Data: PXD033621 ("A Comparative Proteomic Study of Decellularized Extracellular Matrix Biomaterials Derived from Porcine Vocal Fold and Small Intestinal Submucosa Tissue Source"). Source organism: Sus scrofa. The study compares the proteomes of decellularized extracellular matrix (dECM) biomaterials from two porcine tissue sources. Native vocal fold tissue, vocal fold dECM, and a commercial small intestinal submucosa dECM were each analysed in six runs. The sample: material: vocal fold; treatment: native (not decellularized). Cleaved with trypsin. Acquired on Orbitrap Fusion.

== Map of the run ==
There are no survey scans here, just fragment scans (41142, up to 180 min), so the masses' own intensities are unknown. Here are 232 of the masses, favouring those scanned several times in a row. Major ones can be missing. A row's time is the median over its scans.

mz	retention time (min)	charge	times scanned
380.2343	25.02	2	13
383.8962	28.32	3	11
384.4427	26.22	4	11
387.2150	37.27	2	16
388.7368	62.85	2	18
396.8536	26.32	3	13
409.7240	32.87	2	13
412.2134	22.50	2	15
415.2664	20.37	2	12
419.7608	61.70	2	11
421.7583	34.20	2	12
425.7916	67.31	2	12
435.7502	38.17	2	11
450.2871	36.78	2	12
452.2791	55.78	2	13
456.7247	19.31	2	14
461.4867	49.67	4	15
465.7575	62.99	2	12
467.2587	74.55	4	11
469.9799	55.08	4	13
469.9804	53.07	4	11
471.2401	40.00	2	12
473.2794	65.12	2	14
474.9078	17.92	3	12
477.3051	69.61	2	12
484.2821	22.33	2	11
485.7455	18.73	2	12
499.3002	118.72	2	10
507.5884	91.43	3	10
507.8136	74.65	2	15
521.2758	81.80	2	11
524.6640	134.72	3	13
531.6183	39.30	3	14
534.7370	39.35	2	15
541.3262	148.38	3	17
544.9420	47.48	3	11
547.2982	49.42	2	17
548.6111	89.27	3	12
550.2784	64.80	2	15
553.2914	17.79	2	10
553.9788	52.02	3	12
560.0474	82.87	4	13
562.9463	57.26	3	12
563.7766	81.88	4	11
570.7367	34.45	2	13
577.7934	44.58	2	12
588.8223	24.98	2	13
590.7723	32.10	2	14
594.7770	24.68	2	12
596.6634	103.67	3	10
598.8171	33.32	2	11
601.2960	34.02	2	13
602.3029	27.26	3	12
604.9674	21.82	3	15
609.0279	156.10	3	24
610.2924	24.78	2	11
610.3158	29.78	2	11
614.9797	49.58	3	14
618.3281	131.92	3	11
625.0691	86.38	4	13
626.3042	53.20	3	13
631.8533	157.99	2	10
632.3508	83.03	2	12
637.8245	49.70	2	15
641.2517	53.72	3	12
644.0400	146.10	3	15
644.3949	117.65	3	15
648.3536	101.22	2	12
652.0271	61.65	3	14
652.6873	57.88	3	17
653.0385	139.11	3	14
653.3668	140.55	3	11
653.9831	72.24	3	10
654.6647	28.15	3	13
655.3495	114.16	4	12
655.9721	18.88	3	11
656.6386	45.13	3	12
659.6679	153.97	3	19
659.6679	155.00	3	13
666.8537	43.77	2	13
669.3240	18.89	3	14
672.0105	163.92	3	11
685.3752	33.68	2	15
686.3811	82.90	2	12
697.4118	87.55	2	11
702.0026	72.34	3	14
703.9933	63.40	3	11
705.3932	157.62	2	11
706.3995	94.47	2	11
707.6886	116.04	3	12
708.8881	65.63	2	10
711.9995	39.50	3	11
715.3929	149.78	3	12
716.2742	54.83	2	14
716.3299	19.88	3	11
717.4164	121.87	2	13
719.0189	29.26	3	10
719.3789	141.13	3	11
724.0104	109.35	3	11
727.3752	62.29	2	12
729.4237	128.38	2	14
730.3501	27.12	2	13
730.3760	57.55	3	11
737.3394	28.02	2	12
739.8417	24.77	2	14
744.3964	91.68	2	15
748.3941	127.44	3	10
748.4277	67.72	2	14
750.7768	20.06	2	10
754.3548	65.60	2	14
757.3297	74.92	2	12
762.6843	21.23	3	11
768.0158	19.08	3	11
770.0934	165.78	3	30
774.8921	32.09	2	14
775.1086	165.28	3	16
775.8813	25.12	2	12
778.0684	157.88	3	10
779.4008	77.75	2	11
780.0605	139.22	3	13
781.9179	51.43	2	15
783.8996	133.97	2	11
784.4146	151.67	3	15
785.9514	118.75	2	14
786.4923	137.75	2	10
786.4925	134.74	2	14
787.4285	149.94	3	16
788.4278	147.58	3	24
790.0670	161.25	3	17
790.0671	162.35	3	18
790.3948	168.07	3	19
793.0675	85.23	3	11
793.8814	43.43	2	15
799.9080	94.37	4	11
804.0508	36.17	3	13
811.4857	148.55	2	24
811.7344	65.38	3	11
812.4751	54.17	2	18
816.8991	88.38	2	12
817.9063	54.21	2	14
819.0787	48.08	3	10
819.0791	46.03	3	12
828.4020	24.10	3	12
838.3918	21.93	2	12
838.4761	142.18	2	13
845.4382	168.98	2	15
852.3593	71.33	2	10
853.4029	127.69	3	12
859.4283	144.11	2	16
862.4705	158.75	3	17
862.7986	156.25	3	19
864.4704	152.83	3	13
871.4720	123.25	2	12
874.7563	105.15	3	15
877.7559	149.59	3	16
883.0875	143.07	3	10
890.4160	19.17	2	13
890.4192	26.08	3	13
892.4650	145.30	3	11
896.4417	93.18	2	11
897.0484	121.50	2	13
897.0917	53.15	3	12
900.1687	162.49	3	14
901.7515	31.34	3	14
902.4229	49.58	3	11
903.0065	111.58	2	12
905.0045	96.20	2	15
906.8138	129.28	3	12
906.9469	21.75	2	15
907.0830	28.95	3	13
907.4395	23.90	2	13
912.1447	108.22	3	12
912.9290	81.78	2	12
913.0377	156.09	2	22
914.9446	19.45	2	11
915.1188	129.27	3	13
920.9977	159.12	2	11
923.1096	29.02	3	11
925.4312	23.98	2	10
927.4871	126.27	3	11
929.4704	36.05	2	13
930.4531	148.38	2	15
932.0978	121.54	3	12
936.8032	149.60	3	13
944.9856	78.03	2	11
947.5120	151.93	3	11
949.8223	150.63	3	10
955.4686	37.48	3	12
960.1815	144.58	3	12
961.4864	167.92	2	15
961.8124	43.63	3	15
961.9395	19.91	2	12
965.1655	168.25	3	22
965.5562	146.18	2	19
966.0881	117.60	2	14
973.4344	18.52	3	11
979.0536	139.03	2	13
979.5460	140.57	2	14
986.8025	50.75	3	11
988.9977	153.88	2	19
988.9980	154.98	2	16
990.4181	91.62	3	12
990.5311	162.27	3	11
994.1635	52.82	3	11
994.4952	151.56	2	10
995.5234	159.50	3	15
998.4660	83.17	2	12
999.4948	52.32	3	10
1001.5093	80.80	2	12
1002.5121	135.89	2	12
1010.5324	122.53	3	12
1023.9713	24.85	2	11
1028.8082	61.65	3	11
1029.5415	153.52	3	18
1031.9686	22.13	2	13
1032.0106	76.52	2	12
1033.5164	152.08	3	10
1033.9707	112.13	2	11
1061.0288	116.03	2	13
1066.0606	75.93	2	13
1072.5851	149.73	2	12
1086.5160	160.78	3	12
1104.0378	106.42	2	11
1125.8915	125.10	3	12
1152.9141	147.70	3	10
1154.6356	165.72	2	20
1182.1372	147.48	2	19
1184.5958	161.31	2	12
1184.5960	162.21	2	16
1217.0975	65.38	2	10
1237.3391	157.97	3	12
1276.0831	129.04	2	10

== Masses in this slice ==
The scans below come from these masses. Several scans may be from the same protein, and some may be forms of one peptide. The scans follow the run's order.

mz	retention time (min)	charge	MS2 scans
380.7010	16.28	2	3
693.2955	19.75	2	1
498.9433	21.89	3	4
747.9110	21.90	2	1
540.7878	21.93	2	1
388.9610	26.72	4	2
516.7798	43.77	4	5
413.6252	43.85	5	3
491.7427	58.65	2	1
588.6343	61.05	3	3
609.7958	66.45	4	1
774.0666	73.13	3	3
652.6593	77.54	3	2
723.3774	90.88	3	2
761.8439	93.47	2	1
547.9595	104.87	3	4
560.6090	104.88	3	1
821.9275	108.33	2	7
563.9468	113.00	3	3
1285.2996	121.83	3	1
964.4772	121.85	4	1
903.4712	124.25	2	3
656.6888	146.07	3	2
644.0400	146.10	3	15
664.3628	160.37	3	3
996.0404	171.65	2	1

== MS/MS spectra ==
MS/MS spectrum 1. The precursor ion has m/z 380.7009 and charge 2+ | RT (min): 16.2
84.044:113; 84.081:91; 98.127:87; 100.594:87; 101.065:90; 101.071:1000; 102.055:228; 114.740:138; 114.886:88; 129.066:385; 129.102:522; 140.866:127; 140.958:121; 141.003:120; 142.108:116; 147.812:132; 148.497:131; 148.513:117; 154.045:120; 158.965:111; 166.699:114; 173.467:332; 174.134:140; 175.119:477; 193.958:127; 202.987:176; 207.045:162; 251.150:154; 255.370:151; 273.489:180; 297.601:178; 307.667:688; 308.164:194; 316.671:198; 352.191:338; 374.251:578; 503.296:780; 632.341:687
Peptide: GAEEAKR, probability 95%
Ions assigned: a2 = 101.07, y4 = 503.30, y5-H2O 2+ = 307.67, y5 = 632.34, y3 = 374.25, y1 = 175.12, b2 = 129.07, y6 2+ = 352.19, immonium E = 102.06, y5 2+ = 316.67, immonium E-H2O = 84.04, immonium K-NH3 = 84.08

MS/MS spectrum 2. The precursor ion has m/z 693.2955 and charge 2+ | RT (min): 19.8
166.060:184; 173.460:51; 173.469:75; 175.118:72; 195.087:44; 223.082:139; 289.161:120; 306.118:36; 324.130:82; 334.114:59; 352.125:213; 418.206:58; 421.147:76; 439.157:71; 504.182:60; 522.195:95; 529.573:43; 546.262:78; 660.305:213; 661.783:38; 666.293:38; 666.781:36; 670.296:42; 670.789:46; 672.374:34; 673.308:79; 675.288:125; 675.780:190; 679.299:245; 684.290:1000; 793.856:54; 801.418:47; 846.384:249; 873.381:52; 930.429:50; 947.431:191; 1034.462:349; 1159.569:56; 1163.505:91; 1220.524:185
Peptide: (+27.99)-HGESTWNQENR, probability 90%
Ions assigned: p-H2O 2+ = 684.29, y8 = 1034.46, y6 = 846.38, b3 = 352.13, y5 = 660.31, y7 = 947.43, y10 = 1220.52, b1 = 166.06, b2 = 223.08, y2 = 289.16, b5-H2O = 522.20, y9 = 1163.51, a3 = 324.13, y4 = 546.26, b4-H2O = 421.15, y1 = 175.12, b4 = 439.16, b3-H2O = 334.11, y3 = 418.21, a2 = 195.09

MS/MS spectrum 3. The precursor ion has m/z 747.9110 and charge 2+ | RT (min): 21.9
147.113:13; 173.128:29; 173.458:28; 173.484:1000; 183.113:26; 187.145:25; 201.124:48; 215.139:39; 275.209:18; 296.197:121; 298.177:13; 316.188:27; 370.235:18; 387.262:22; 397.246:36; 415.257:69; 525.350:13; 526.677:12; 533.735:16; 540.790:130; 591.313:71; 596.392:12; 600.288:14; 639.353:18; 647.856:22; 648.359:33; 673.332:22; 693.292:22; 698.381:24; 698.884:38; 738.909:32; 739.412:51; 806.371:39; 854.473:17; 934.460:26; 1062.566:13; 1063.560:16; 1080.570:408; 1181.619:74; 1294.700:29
Peptide: VTLTPEEEAHLKK, probability 99%
Ions assigned: y9 = 1080.57, y9 2+ = 540.79, b3-H2O = 296.20, y10 = 1181.62, y10 2+ = 591.31, b4 = 415.26, p-H2O 2+ 13C = 739.41, b2 = 201.12, TL internal = 215.14, y12 2+ 13C = 698.88, b4-H2O = 397.25, y11 2+ 13C = 648.36, p-H2O 2+ = 738.91, a2 = 173.13, y11 = 1294.70, TLT internal = 316.19, b2-H2O = 183.11, TL-CO internal = 187.15, y12 2+ = 698.38, a4 = 387.26, y11 2+ = 647.86, y2 = 275.21, y7 = 854.47, y9-H2O 13C = 1063.56, TLT-H2O internal = 298.18, y4 = 525.35, y9-H2O = 1062.57, y1 = 147.11, y5 = 596.39

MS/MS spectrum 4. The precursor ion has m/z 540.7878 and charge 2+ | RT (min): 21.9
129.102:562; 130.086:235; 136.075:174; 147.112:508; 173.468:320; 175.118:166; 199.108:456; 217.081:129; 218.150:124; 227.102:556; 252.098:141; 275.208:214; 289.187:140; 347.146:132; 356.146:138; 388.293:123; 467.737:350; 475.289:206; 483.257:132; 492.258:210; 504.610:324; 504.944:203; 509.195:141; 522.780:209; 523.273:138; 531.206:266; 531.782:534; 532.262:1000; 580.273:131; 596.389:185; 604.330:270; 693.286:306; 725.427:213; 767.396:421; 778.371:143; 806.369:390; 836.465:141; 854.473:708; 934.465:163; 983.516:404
Against scan 3, this peptide measures about 414.25 Da lighter. Shared peaks include scan 3's y1, y2, y5 and y7.
Peptide: PEEEAHLKK, probability 99%
Ions assigned: y7 = 854.47, y1-H2O = 129.10, b2 = 227.10, p-H2O 2+ = 531.78, y1 = 147.11, a2 = 199.11, y8 = 983.52, b7 = 806.37, b8 2+ = 467.74, b6 = 693.29, y1-NH3 = 130.09, y2 = 275.21, y6 = 725.43, y8 2+ = 492.26, y5 = 596.39, b8 = 934.47, a7 = 778.37, y7-H2O = 836.47, b3 = 356.15, b6 2+ = 347.15, y8-H2O 2+ = 483.26, y3 = 388.29

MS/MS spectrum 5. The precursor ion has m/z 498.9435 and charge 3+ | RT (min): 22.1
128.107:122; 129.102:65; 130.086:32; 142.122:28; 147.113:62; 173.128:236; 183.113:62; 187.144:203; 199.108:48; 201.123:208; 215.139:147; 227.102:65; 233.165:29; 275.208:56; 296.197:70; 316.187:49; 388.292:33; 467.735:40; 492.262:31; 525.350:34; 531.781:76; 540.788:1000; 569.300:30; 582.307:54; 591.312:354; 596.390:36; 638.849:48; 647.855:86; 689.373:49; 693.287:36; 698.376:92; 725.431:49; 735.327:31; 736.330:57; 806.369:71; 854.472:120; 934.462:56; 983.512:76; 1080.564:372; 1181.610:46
Same neutral mass as scan 3, at another charge and at about the same time. The peaks in common include scan 3's y5, y7, y9, y9 2+, y10, y10 2+, y11 2+ and y12 2+.
Peptide: VTLTPEEEAHLKK, probability 99%
Ions assigned: y9 2+ = 540.79, y9 = 1080.56, y10 2+ = 591.31, a2 = 173.13, b2 = 201.12, TL-CO internal = 187.14, TL internal = 215.14, y7 = 854.47, y12 2+ = 698.38, y11 2+ = 647.86, y9-H2O 2+ = 531.78, y8 = 983.51, b3-H2O = 296.20, y1-H2O = 129.10, PE internal = 227.10, b2-H2O = 183.11, y1 = 147.11, y2 = 275.21, y10-H2O 2+ = 582.31, y12-H2O 2+ = 689.37, TLT internal = 316.19, y6 = 725.43, TP internal = 199.11, y11-H2O 2+ = 638.85, y10 = 1181.61, PEEEAH internal = 693.29, y5 = 596.39, y4 = 525.35, y3 = 388.29, y1-NH3 = 130.09, y8 2+ = 492.26

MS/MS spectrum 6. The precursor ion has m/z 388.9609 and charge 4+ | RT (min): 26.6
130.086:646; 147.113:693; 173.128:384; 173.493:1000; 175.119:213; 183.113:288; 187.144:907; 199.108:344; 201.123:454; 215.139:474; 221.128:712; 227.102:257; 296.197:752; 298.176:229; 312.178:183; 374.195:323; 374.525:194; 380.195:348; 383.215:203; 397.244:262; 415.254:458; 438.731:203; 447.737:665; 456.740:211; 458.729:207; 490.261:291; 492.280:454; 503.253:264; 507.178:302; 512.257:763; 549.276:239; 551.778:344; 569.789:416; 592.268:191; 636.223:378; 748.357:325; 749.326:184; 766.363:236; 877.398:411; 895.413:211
Peptide: VTLTPEEEAHLK(+58.01)K, probability 35%
Ions assigned: y8-H2O 2+ = 512.26, b3-H2O = 296.20, y1 = 147.11, y7-H2O 2+ = 447.74, y1-NH3 = 130.09, y3-NH3 2+ = 215.14, b4 = 415.25, b2 = 201.12, y9 2+ = 569.79, a2 = 173.13, y9 3+ = 380.20, TP internal = 199.11, b2-H2O = 183.11, b4-H2O = 397.24, PE internal = 227.10, y7 2+ = 456.74, y6-H2O 2+ = 383.22

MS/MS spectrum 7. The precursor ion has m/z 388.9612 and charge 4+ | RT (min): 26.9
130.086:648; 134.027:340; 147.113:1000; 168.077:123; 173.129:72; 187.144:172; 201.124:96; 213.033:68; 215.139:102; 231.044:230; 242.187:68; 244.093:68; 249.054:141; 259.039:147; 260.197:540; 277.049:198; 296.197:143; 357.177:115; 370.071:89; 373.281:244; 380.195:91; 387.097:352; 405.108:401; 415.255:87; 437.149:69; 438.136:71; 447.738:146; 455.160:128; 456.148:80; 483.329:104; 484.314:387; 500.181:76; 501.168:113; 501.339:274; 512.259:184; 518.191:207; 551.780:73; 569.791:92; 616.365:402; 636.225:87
Peptide: no peptide assigned

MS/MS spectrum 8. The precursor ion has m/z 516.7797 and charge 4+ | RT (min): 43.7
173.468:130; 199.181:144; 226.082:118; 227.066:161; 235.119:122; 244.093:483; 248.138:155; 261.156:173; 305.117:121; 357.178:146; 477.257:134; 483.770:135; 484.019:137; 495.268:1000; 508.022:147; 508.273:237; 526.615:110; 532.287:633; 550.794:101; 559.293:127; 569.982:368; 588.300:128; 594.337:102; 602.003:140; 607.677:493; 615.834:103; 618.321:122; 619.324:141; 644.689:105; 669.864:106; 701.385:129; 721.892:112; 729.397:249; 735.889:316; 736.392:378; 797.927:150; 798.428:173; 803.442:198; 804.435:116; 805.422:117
Peptide: DQLIHNLLKEEHVPHNK, probability 99%
Ions assigned: y4 = 495.27, y13 3+ = 532.29, y15 3+ = 607.68, b2 = 244.09, b12 2+ 13C = 736.39, y14 3+ = 569.98, b12 2+ = 735.89, y12 2+ = 729.40, y2 = 261.16, y13 2+ 13C = 798.43, b2-NH3 = 227.07, y4 2+ = 248.14, y13 2+ = 797.93, b3 = 357.18, y4-H2O = 477.26, y9 2+ = 559.29, PH internal = 235.12, b2-H2O = 226.08, y10 2+ = 615.83, y5 = 594.34

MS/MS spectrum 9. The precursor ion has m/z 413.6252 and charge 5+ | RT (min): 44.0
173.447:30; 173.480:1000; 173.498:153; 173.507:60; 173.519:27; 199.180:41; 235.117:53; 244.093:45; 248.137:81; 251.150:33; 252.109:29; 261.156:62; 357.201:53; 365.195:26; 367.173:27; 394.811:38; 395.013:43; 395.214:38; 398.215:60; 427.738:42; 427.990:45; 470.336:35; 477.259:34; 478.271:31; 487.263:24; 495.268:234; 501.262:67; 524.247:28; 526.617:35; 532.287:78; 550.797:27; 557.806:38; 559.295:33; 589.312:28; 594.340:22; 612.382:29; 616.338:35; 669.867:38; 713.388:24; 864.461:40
The same neutral mass as scan 8, at another charge and at about the same time. The peaks in common include that scan's b2, y2, y4, y4 2+, y5, y9 2+ and y13 3+.
Peptide: DQLIHNLLKEEHVPHNK, probability 90%
Ions assigned: y4 = 495.27, y4 2+ = 248.14, y13 3+ = 532.29, y2 = 261.16, y3 = 398.22, b2 = 244.09, y4-H2O = 477.26, y9 2+ = 559.30, KEEH internal = 524.25, b5-H2O = 589.31, IHN internal = 365.20, y5 = 594.34

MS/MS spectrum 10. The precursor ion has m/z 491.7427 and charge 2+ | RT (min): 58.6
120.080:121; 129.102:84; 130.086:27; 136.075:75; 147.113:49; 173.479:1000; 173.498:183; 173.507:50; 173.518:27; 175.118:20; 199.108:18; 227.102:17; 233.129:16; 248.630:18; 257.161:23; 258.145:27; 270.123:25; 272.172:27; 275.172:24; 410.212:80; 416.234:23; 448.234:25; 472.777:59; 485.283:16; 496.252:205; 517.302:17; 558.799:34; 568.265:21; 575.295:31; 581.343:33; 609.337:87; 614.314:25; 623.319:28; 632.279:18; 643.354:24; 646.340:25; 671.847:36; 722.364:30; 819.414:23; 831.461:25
Peptide: YPFWNQK, probability 99%
Ions assigned: immonium F = 120.08, y1-H2O = 129.10, y6 2+ = 410.21, immonium Y = 136.08, y1 = 147.11, y4 = 575.30, y5 = 722.36, y1-NH3 = 130.09, y2-NH3 = 258.15, y2 = 275.17, y6 = 819.41, y2-H2O = 257.16, a2 = 233.13

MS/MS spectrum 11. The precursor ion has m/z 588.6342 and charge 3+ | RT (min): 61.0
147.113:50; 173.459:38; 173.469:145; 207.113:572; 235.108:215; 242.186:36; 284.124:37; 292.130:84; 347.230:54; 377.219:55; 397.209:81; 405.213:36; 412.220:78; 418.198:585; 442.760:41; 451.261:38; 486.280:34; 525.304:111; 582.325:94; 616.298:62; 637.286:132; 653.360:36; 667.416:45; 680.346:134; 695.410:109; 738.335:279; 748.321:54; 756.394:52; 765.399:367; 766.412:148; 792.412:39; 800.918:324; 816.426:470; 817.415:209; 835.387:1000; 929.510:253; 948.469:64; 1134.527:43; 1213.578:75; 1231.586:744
Peptide: YAGLKPGELPTC(+58.01)ESLK, probability 99%
Ions assigned: y7 = 835.39, y11 = 1231.59, y7 2+ = 418.20, a2 = 207.11, b8 = 816.43, y14 2+ = 765.40, y15 2+ = 800.92, y6 = 738.34, b9 = 929.51, b2 = 235.11, y12 2+ = 680.35, y5 = 637.29, b3 = 292.13, PGEL internal = 397.21, KPGE internal = 412.22, y11-H2O = 1213.58, y8 = 948.47, y11 2+ = 616.30, a4 = 377.22, y3 = 347.23, y14-H2O 2+ = 756.39, y1 = 147.11, y10 = 1134.53, PGE internal = 284.12, y2-H2O = 242.19, b4 = 405.21

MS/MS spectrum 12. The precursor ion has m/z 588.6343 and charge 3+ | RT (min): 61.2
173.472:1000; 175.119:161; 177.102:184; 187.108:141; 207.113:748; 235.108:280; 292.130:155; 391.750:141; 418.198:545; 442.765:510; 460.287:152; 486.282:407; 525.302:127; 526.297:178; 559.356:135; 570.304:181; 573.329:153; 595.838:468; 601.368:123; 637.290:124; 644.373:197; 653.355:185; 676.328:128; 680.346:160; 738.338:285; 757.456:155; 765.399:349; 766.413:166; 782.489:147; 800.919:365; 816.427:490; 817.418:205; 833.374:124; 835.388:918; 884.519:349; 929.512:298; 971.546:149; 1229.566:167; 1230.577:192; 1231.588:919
Same precursor as scan 11 and at about the same time. The peaks in common include that scan's y5, y6, y7, y7 2+, y11, y12 2+, y14 2+ and y15 2+.
Peptide: YAGLKPGELPTC(+58.01)ESLK, probability 99%
Ions assigned: y11 = 1231.59, y7 = 835.39, a2 = 207.11, y7 2+ = 418.20, b8 = 816.43, y15 2+ = 800.92, y14 2+ = 765.40, b9 = 929.51, y6 = 738.34, b2 = 235.11, y12 2+ = 680.35, b3 = 292.13, y5 = 637.29

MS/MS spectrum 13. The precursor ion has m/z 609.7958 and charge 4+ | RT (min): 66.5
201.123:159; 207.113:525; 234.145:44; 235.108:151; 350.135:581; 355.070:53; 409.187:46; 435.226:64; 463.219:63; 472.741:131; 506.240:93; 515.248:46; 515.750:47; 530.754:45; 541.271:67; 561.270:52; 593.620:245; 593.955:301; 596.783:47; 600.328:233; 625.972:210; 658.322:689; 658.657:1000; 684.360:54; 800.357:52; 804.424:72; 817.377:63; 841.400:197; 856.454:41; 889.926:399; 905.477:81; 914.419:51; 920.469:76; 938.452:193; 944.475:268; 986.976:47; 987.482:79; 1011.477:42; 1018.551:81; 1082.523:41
Peptide: SFDIPPPPMDEKHPYYSSISK at M+1, probability 99%
Ions assigned: y17 3+ 13C = 658.66, y17 3+ = 658.32, b3 = 350.14, a2 = 207.11, y15 2+ = 889.93, y15 3+ 13C = 593.96, y8 = 944.48, y15 3+ = 593.62, y16 3+ = 625.97, y14 2+ = 841.40, y16 2+ = 938.45, SI internal = 201.12, b2 = 235.11, y8 2+ = 472.74, y17 2+ 13C = 987.48, y9 2+ = 541.27, a4 = 435.23, b4 = 463.22, y6 = 684.36, y14 3+ = 561.27, y17 2+ = 986.98, y2 = 234.15

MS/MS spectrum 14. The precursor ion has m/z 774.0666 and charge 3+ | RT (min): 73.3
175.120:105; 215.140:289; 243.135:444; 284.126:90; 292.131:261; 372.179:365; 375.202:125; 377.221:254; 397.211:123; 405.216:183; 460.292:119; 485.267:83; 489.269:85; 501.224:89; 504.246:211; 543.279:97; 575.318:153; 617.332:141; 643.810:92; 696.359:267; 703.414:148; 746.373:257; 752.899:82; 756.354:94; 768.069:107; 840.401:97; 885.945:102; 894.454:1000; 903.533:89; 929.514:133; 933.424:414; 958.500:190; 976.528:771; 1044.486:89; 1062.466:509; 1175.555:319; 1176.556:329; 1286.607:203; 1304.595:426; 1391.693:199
Compared with scan 12, this peptide measures about 556.30 Da heavier. Recurring here: scan 12's b3 and b9. Shifted by that mass, divided by the ion's charge: that scan's y7 to 1391.69 (y12 here), y12 2+ to 958.50 (y17 2+ here).
Peptide: YAGLKPGELPTC(+58.01)ESLKDTIAR, probability 99%
Ions assigned: y16 2+ = 894.45, EL internal = 243.14, y10-NH3 = 1176.56, TI internal = 215.14, b3 = 292.13, a4 = 377.22, y12 = 1391.69, y17 2+ = 958.50, b4 = 405.22, y5 = 575.32, y6 = 703.41, b9 = 929.51, PGEL internal = 397.21, y4 = 460.29, p-H2O 3+ = 768.07, y1 = 175.12, y16-NH3 2+ = 885.95, PGE internal = 284.13, y8 = 903.53, y13 2+ = 752.90

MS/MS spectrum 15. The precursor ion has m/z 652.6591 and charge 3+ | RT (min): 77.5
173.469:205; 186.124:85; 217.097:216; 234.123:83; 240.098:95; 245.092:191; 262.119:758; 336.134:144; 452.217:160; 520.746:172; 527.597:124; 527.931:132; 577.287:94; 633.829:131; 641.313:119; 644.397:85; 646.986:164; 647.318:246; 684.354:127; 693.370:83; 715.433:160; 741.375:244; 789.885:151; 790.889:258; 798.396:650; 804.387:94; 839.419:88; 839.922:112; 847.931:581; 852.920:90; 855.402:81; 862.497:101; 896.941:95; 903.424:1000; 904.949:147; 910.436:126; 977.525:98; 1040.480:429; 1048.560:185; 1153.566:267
Peptide: FNVNNTILHPEIVEC(+58.01)R, probability 99%
Ions assigned: y7 = 903.42, b2 = 262.12, y13 2+ = 798.40, y14 2+ = 847.93, y8 = 1040.48, y9 = 1153.57, p-NH3 3+ 13C = 647.32, y12 2+ = 741.38, b2-NH3 = 245.09, y8 2+ = 520.75, p-NH3 3+ = 646.99, y7 2+ = 452.22, y13-NH3 2+ = 789.89, y15 2+ = 904.95, y2 = 336.13, y10 2+ = 633.83, y11 2+ = 684.35, y14-NH3 2+ 13C = 839.92, y9 2+ = 577.29, y14-NH3 2+ = 839.42, a2 = 234.12

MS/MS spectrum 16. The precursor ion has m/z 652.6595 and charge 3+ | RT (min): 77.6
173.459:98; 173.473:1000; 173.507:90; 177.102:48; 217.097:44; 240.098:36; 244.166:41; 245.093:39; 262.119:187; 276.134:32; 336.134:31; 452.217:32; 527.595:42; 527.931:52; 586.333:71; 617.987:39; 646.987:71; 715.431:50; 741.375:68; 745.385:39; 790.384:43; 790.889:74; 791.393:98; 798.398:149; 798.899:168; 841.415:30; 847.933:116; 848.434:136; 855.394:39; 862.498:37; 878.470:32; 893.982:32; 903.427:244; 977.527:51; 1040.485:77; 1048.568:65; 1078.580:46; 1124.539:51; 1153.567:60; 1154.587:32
The same precursor as scan 15 and at about the same time. Recurring here: that scan's y2, y7, y7 2+, y8, y9, y12 2+, y13 2+ and y14 2+.
Peptide: FNVNNTILHPEIVEC(+58.01)R, probability 90%
Ions assigned: y7 = 903.43, b2 = 262.12, y13 2+ 13C = 798.90, y13 2+ = 798.40, y14 2+ 13C = 848.43, y14 2+ = 847.93, y8 = 1040.49, p-NH3 3+ = 646.99, y12 2+ = 741.38, y9 = 1153.57, b2-NH3 = 245.09, y7 2+ = 452.22, y2 = 336.13

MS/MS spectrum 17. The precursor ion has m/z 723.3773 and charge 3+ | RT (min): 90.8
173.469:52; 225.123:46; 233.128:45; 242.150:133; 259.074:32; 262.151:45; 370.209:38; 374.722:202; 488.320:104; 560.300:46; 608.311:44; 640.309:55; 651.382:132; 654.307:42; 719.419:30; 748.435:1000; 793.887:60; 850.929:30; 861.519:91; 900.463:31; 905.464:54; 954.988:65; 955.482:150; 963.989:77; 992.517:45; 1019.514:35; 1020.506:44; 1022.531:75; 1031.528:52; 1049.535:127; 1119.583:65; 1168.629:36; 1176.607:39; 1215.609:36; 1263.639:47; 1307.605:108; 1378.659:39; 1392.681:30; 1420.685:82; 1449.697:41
Peptide: LQQVLHADSGPC(+58.01)LPYLLSR, probability 99%
Ions assigned: y6 = 748.44, y6 2+ = 374.72, y17-NH3 2+ = 955.48, b2 = 242.15, y5 = 651.38, b10 = 1049.54, b12 = 1307.61, y4 = 488.32, y7 = 861.52, b13 = 1420.69, y17 2+ = 963.99, y8 = 1022.53, y9 = 1119.58, y17-H2O 2+ = 954.99, y14 2+ = 793.89, b10-H2O = 1031.53, y11 = 1263.64, y9 2+ = 560.30, b2-NH3 = 225.12, b9 = 992.52, y2 = 262.15, b12 2+ = 654.31, y13 = 1449.70, y10 = 1176.61, y12 = 1378.66, b3 = 370.21, y18-NH3 2+ = 1019.51, PC(+58.01) internal = 259.07, b6 = 719.42

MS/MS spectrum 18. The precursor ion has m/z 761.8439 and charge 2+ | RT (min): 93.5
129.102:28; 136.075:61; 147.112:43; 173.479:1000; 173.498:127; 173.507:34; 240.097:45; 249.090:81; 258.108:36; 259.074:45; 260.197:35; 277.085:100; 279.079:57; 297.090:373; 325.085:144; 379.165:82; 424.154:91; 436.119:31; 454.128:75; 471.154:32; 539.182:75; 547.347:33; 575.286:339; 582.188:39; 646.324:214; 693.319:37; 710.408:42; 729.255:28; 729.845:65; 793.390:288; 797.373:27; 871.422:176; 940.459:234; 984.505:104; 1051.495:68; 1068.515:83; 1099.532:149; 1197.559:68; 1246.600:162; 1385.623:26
Peptide: M(+15.99)EFDIC(+58.01)YTSVLK, probability 99%
Ions assigned: y7 = 871.42, y10 = 1246.60, y9 = 1099.53, y8 = 984.51, b2 = 277.09, b3 = 424.15, a2 = 249.09, b4 = 539.18, p-CH4SO 2+ = 729.85, immonium Y = 136.08, b2-H2O = 259.07, y1 = 147.11, y6 = 710.41, y2 = 260.20, y5 = 547.35, y1-H2O = 129.10
Probable co-eluting peptide: C(+58.01)YEQFFAPVC(+58.01)AK [z=2] - b2 = 325.09, y3 = 379.17, b3 = 454.13, y5 = 575.29, b4 = 582.19, y6 = 646.32, b5 = 729.26, y7 = 793.39, y8 = 940.46, y9 = 1068.52, y10 = 1197.56

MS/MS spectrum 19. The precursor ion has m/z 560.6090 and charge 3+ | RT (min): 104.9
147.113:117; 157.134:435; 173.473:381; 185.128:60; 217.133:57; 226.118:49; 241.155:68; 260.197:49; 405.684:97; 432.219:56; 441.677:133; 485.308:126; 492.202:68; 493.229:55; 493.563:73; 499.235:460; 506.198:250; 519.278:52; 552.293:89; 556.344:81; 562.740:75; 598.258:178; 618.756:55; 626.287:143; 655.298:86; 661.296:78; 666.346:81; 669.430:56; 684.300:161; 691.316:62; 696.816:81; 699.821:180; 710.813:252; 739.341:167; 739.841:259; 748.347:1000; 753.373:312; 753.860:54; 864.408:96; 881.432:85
Peptide: ALPFWNDEIAPQIK, carrying a calcium ion in place of two protons (+37.947 Da) at an undetermined site, probability 90%
Ions assigned: y12 2+ = 748.35, y12 3+ = 499.24, a2 = 157.13, y12-NH3 2+ = 739.84, y11 2+ = 699.82, y12-H2O 2+ = 739.34, y10 2+ = 626.29, y4 = 485.31, y1 = 147.11, y5 = 556.34, b2 = 185.13, y6 = 669.43, y2 = 260.20, PQ internal = 226.12

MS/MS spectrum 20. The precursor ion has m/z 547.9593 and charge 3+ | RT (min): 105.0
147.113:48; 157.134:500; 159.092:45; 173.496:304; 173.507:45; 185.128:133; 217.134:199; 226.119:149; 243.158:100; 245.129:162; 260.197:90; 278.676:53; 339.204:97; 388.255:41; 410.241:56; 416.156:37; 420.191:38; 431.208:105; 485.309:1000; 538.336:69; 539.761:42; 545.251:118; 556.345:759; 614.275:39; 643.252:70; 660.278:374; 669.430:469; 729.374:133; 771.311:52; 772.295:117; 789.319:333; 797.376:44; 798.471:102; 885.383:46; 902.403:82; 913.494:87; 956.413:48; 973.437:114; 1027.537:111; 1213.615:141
Compared with scan 19, this peptide measures about 37.95 Da lighter. Shared peaks include that scan's b2, y1, y2, y4, y5 and y6.
Peptide: ALPFWNDEIAPQIK, probability 99%
Ions assigned: y4 = 485.31, y5 = 556.35, a2 = 157.13, y6 = 669.43, PFWND internal = 660.28, PFWNDE internal = 789.32, PF-CO internal = 217.13, PF internal = 245.13, PQ internal = 226.12, y10 = 1213.62, b6 = 729.37, b2 = 185.13, PFWN internal = 545.25, b8 = 973.44, y9 = 1027.54, PFW internal = 431.21, y7 = 798.47, y4 2+ = 243.16, PQI internal = 339.20, y2 = 260.20, y8 = 913.49, IAPQ internal = 410.24, y5 2+ = 278.68, y1 = 147.11, b8-NH3 = 956.41, immonium W = 159.09, y3 = 388.26, WND internal = 416.16

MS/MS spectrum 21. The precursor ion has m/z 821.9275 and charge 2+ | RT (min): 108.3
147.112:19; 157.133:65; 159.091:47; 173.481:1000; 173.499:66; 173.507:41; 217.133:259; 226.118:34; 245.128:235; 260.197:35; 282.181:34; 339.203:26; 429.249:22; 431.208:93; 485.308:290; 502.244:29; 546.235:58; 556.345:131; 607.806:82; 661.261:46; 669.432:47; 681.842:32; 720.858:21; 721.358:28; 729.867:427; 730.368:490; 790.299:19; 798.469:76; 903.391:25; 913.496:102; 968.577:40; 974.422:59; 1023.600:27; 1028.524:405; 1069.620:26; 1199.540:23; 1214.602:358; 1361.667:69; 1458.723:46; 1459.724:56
Relative to scan 20, this peptide measures about 0.98 Da heavier. Shared peaks include that scan's y1, y2, y4, y5, y6, y7 and y8. Shifted by that mass: scan 20's b8 to 974.42, y9 to 1028.52, y10 to 1214.60.
Peptide: ALPFWN(+0.98)DEIAPQIK, probability 99%
Ions assigned: y12 2+ 13C = 730.37, y12 2+ = 729.87, y9 = 1028.52, y10 = 1214.60, y4 = 485.31, PF-CO internal = 217.13, PF internal = 245.13, y5 = 556.35, y8 = 913.50, PFW internal = 431.21, y10 2+ = 607.81, y7 = 798.47, y11 = 1361.67, a2 = 157.13, b8 = 974.42, PFWN(+0.98) internal = 546.24, y12 13C = 1459.72, immonium W = 159.09, y6 = 669.43, PFWN(+0.98)D internal = 661.26, y12 = 1458.72, y2 = 260.20, b3 = 282.18, PQ internal = 226.12, y12-NH3 2+ = 721.36, PQI internal = 339.20, b4 = 429.25, y12-H2O 2+ = 720.86, PFWN(+0.98)DE internal = 790.30, y1 = 147.11

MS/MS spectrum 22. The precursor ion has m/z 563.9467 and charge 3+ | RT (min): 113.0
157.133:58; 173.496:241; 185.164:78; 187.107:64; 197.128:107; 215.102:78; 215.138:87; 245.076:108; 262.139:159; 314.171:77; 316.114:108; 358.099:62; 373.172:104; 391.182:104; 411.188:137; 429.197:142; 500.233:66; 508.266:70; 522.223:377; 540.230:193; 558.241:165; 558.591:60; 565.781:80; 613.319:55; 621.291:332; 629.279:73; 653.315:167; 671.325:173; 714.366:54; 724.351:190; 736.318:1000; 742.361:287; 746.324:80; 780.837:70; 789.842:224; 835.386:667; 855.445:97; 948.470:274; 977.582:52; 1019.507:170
Peptide: ELADEIALVDVMEDK, probability 99%
Ions assigned: y6 = 736.32, y7 = 835.39, y4 = 522.22, y5 = 621.29, b7 = 742.36, y8 = 948.47, b5-H2O = 540.23, y13 2+ = 724.35, b6 = 671.33, y9 = 1019.51, b6-H2O = 653.32, b5 = 558.24, y2 = 262.14, b4 = 429.20, b4-H2O = 411.19, ADE internal = 316.11, DE internal = 245.08, y3-H2O = 373.17, y3 = 391.18, b8 = 855.45, a2 = 215.14, VD internal = 215.10, b3 = 314.17, VD-CO internal = 187.11, a7 = 714.37

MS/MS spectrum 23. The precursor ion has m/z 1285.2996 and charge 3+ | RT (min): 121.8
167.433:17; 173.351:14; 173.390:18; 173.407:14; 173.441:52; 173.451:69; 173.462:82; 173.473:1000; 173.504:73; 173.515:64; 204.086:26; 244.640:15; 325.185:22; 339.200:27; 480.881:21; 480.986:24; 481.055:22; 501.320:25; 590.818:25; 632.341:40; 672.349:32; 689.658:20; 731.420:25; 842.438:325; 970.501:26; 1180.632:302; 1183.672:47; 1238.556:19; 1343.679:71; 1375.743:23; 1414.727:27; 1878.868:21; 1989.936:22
Peptide: QVYQIVKPLNPNFC(+58.01)FLQC(+58.01)TSAYPLQPEDVNLR, probability 90%
Ions assigned: y7 = 842.44, y10 = 1180.63, y11 = 1343.68, b10 = 1183.67, b5 = 632.34, y11 2+ = 672.35, PLQ internal = 339.20, y12 = 1414.73, y8 = 970.50, y4 = 501.32, b6 = 731.42, y10 2+ = 590.82, PLN internal = 325.19

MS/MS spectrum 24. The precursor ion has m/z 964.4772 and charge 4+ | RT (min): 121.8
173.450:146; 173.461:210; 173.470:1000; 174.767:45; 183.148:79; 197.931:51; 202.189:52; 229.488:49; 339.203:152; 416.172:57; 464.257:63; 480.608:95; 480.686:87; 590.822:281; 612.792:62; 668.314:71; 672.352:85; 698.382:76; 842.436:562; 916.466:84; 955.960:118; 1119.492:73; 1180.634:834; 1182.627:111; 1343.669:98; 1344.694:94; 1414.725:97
Peptide: QVYQIVKPLNPNFC(+58.01)FLQC(+58.01)TSAYPLQPEDVNLR at M+1, probability 25% or QVYQIVKPLNPN(+0.98)FC(+58.01)FLQC(+58.01)TSAYPLQPEDVNLR, probability 15% or QVYQIVKPLN(+0.98)PNFC(+58.01)FLQC(+58.01)TSAYPLQPEDVNLR, probability 10%
Deamidation and a 13C precursor both add about 1 Da.
Ions assigned, assuming the first: y10 = 1180.63, y7 = 842.44, y10 2+ = 590.82, PLQ internal = 339.20, y11 = 1343.67, y12 = 1414.73, y11 2+ = 672.35, b15-H2O 2+ = 916.47

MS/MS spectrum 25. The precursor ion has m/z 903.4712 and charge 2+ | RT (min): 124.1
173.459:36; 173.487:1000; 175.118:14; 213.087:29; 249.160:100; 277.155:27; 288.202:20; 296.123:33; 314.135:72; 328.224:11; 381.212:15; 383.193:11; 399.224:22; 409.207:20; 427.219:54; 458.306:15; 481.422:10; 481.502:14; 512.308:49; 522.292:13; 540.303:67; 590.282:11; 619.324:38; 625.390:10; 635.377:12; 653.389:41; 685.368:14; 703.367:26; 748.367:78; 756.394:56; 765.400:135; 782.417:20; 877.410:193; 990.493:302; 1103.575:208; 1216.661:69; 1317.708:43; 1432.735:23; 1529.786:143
Peptide: YLPDTLLLEEC(+58.01)GLLR, probability 99%
Ions assigned: y8 = 990.49, y9 = 1103.58, y7 = 877.41, y13 = 1529.79, y13 2+ = 765.40, a2 = 249.16, y6 = 748.37, PDT internal = 314.14, y10 = 1216.66, PDTLL internal = 540.30, y13-H2O 2+ = 756.39, LPDT internal = 427.22, y11 = 1317.71, PDTLLL internal = 653.39, y5 = 619.32, PDT-H2O internal = 296.12, PD internal = 213.09, b2 = 277.16, b6 = 703.37, y12 = 1432.74, y2 = 288.20, y4 = 458.31, y1 = 175.12, b5 = 590.28, TLL internal = 328.22

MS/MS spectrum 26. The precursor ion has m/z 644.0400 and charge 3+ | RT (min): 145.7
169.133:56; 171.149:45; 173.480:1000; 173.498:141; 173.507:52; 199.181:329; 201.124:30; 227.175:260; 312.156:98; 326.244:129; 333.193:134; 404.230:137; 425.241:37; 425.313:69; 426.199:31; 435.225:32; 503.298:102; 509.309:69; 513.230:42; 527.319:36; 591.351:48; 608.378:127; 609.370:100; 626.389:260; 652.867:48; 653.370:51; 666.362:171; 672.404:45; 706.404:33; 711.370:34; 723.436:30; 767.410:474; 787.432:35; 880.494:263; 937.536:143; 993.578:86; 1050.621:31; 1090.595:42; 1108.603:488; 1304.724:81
Peptide: LLVVSNPVDILTYVAWK, probability 98%
Ions assigned: y9 = 1108.60, y6 = 767.41, a2 = 199.18, y7 = 880.49, b2 = 227.18, b6 = 626.39, y5 = 666.36, b9 = 937.54, y3 = 404.23, y2 = 333.19, b3 = 326.24, b6-H2O = 608.38, y4 = 503.30, PVD internal = 312.16, y8 = 993.58, y11 = 1304.72, b4 = 425.31, y11 2+ 13C = 653.37, y11 2+ = 652.87, y9-H2O = 1090.60, PVDI internal = 425.24, TYVA internal = 435.23, b10 = 1050.62, NPVD internal = 426.20, b7 = 723.44

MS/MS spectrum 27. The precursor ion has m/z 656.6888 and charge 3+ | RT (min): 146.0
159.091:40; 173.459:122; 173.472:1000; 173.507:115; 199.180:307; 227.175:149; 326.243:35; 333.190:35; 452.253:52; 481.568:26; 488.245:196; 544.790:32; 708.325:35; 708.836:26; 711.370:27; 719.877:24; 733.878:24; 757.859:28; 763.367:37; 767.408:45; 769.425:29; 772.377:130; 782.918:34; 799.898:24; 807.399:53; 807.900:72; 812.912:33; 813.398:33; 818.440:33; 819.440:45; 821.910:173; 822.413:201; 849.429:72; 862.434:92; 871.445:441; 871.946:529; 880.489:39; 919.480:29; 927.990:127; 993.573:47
Relative to scan 26, the neutral mass is about 37.95 Da heavier. Shared peaks include that scan's b2, b3, y2, y6, y7 and y8.
Peptide: LLVVSNPVDILTYVAWK plus a calcium ion in place of two protons (+37.947 Da), site not determined, probability 90%
Ions assigned: y15 2+ 13C = 871.95, y15 2+ = 871.45, a2 = 199.18, y14 2+ 13C = 822.41, y14 2+ = 821.91, b2 = 227.18, y13 2+ = 772.38, y16 2+ = 927.99, y15-H2O 2+ = 862.43, y8 = 993.57, y6 = 767.41, immonium W = 159.09, y7 = 880.49, y13-H2O 2+ = 763.37, b3 = 326.24, y2 = 333.19, y14-NH3 2+ = 813.40, y14-H2O 2+ = 812.91, y16-NH3 2+ = 919.48

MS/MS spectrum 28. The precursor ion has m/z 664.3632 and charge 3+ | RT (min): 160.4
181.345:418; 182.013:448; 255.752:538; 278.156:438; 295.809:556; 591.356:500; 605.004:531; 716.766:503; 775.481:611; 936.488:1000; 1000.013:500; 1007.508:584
Peptide: ITVVGVGAVGMAC(+58.01)AISILMK, probability 90%
Ions assigned: y8 = 936.49, y7 = 775.48, y9 = 1007.51, y5 = 591.36, y2 = 278.16

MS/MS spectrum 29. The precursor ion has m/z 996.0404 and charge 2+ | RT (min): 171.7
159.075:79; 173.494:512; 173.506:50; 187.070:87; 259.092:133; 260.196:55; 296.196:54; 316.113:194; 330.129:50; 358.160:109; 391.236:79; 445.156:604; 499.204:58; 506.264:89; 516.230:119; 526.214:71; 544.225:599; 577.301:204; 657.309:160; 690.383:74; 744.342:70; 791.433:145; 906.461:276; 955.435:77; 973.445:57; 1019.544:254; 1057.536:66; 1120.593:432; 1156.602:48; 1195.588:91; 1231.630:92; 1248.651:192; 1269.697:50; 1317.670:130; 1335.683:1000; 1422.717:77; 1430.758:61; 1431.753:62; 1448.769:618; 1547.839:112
Peptide: ITVVGVGAVGMAC(+58.01)AISILMK, probability 60%
Ions assigned: y11 = 1195.59, y3 = 391.24, y14 = 1422.72, b3-H2O = 296.20

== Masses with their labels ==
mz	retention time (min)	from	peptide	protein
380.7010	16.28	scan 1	GAEEAKR	PGAM2
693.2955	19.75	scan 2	(+27.99)-HGESTWNQENR	PGAM2
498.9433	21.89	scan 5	VTLTPEEEAHLKK	LDHA
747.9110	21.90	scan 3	VTLTPEEEAHLKK	LDHA
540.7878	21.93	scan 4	PEEEAHLKK	LDHA
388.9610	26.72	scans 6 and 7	VTLTPEEEAHLK(+58.01)K (only a guess)	LDHA, if the peptide is right
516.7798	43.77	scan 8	DQLIHNLLKEEHVPHNK	LDHA
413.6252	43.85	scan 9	DQLIHNLLKEEHVPHNK	LDHA
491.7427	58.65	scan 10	YPFWNQK	SERPINF2
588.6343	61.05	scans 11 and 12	YAGLKPGELPTC(+58.01)ESLK	PGAM2
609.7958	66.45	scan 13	SFDIPPPPMDEKHPYYSSISK at M+1	PGAM2
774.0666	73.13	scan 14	YAGLKPGELPTC(+58.01)ESLKDTIAR	PGAM2
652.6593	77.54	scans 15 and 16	FNVNNTILHPEIVEC(+58.01)R	PEPD
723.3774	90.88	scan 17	LQQVLHADSGPC(+58.01)LPYLLSR	SERPINF2
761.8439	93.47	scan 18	M(+15.99)EFDIC(+58.01)YTSVLK	PGAM2
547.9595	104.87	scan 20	ALPFWNDEIAPQIK	PGAM2
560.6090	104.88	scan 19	ALPFWNDEIAPQIK plus a calcium ion in place of two protons (+37.947 Da), site not determined	PGAM2
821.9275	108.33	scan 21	ALPFWN(+0.98)DEIAPQIK	PGAM2
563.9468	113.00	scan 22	ELADEIALVDVMEDK	LDHA
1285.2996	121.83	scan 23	QVYQIVKPLNPNFC(+58.01)FLQC(+58.01)TSAYPLQPEDVNLR	NANS
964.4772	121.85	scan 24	QVYQIVKPLNPNFC(+58.01)FLQC(+58.01)TSAYPLQPEDVNLR at M+1 (only a guess)	NANS, if the peptide is right
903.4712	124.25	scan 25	YLPDTLLLEEC(+58.01)GLLR	Catechol O-methyltransferase (A0A8D1T9I2)
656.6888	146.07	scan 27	LLVVSNPVDILTYVAWK + a calcium ion in place of two protons (+37.947 Da) (site open)	LDHA
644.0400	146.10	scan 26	LLVVSNPVDILTYVAWK	LDHA
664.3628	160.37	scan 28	ITVVGVGAVGMAC(+58.01)AISILMK	LDHA
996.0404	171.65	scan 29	ITVVGVGAVGMAC(+58.01)AISILMK (uncertain)	LDHA, if the peptide is right

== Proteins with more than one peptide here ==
- Scans 1, 2, 11, 12, 13, 14, 18, 19, 20 and 21: 7 peptides of Phosphoglycerate mutase (PGAM2, B5KJG2). These scans cover residues 11-21, 34-40, 50-61, 118-138 and 142-176 of its 253 residues.
- Scans 3, 4, 5, 8, 9, 22, 26, 27 and 28: 6 peptides of L-lactate dehydrogenase A chain (LDHA, P00339). These scans cover residues 6-57, 133-149 and 306-318 of its 332 residues. Scans 6 and 29 may belong here too.
- Scans 10 and 17: 2 peptides of Serpin family F member 2 (SERPINF2, A0A4X1U3Z8). These scans cover residues 281-299 and 603-609 of its 640 residues.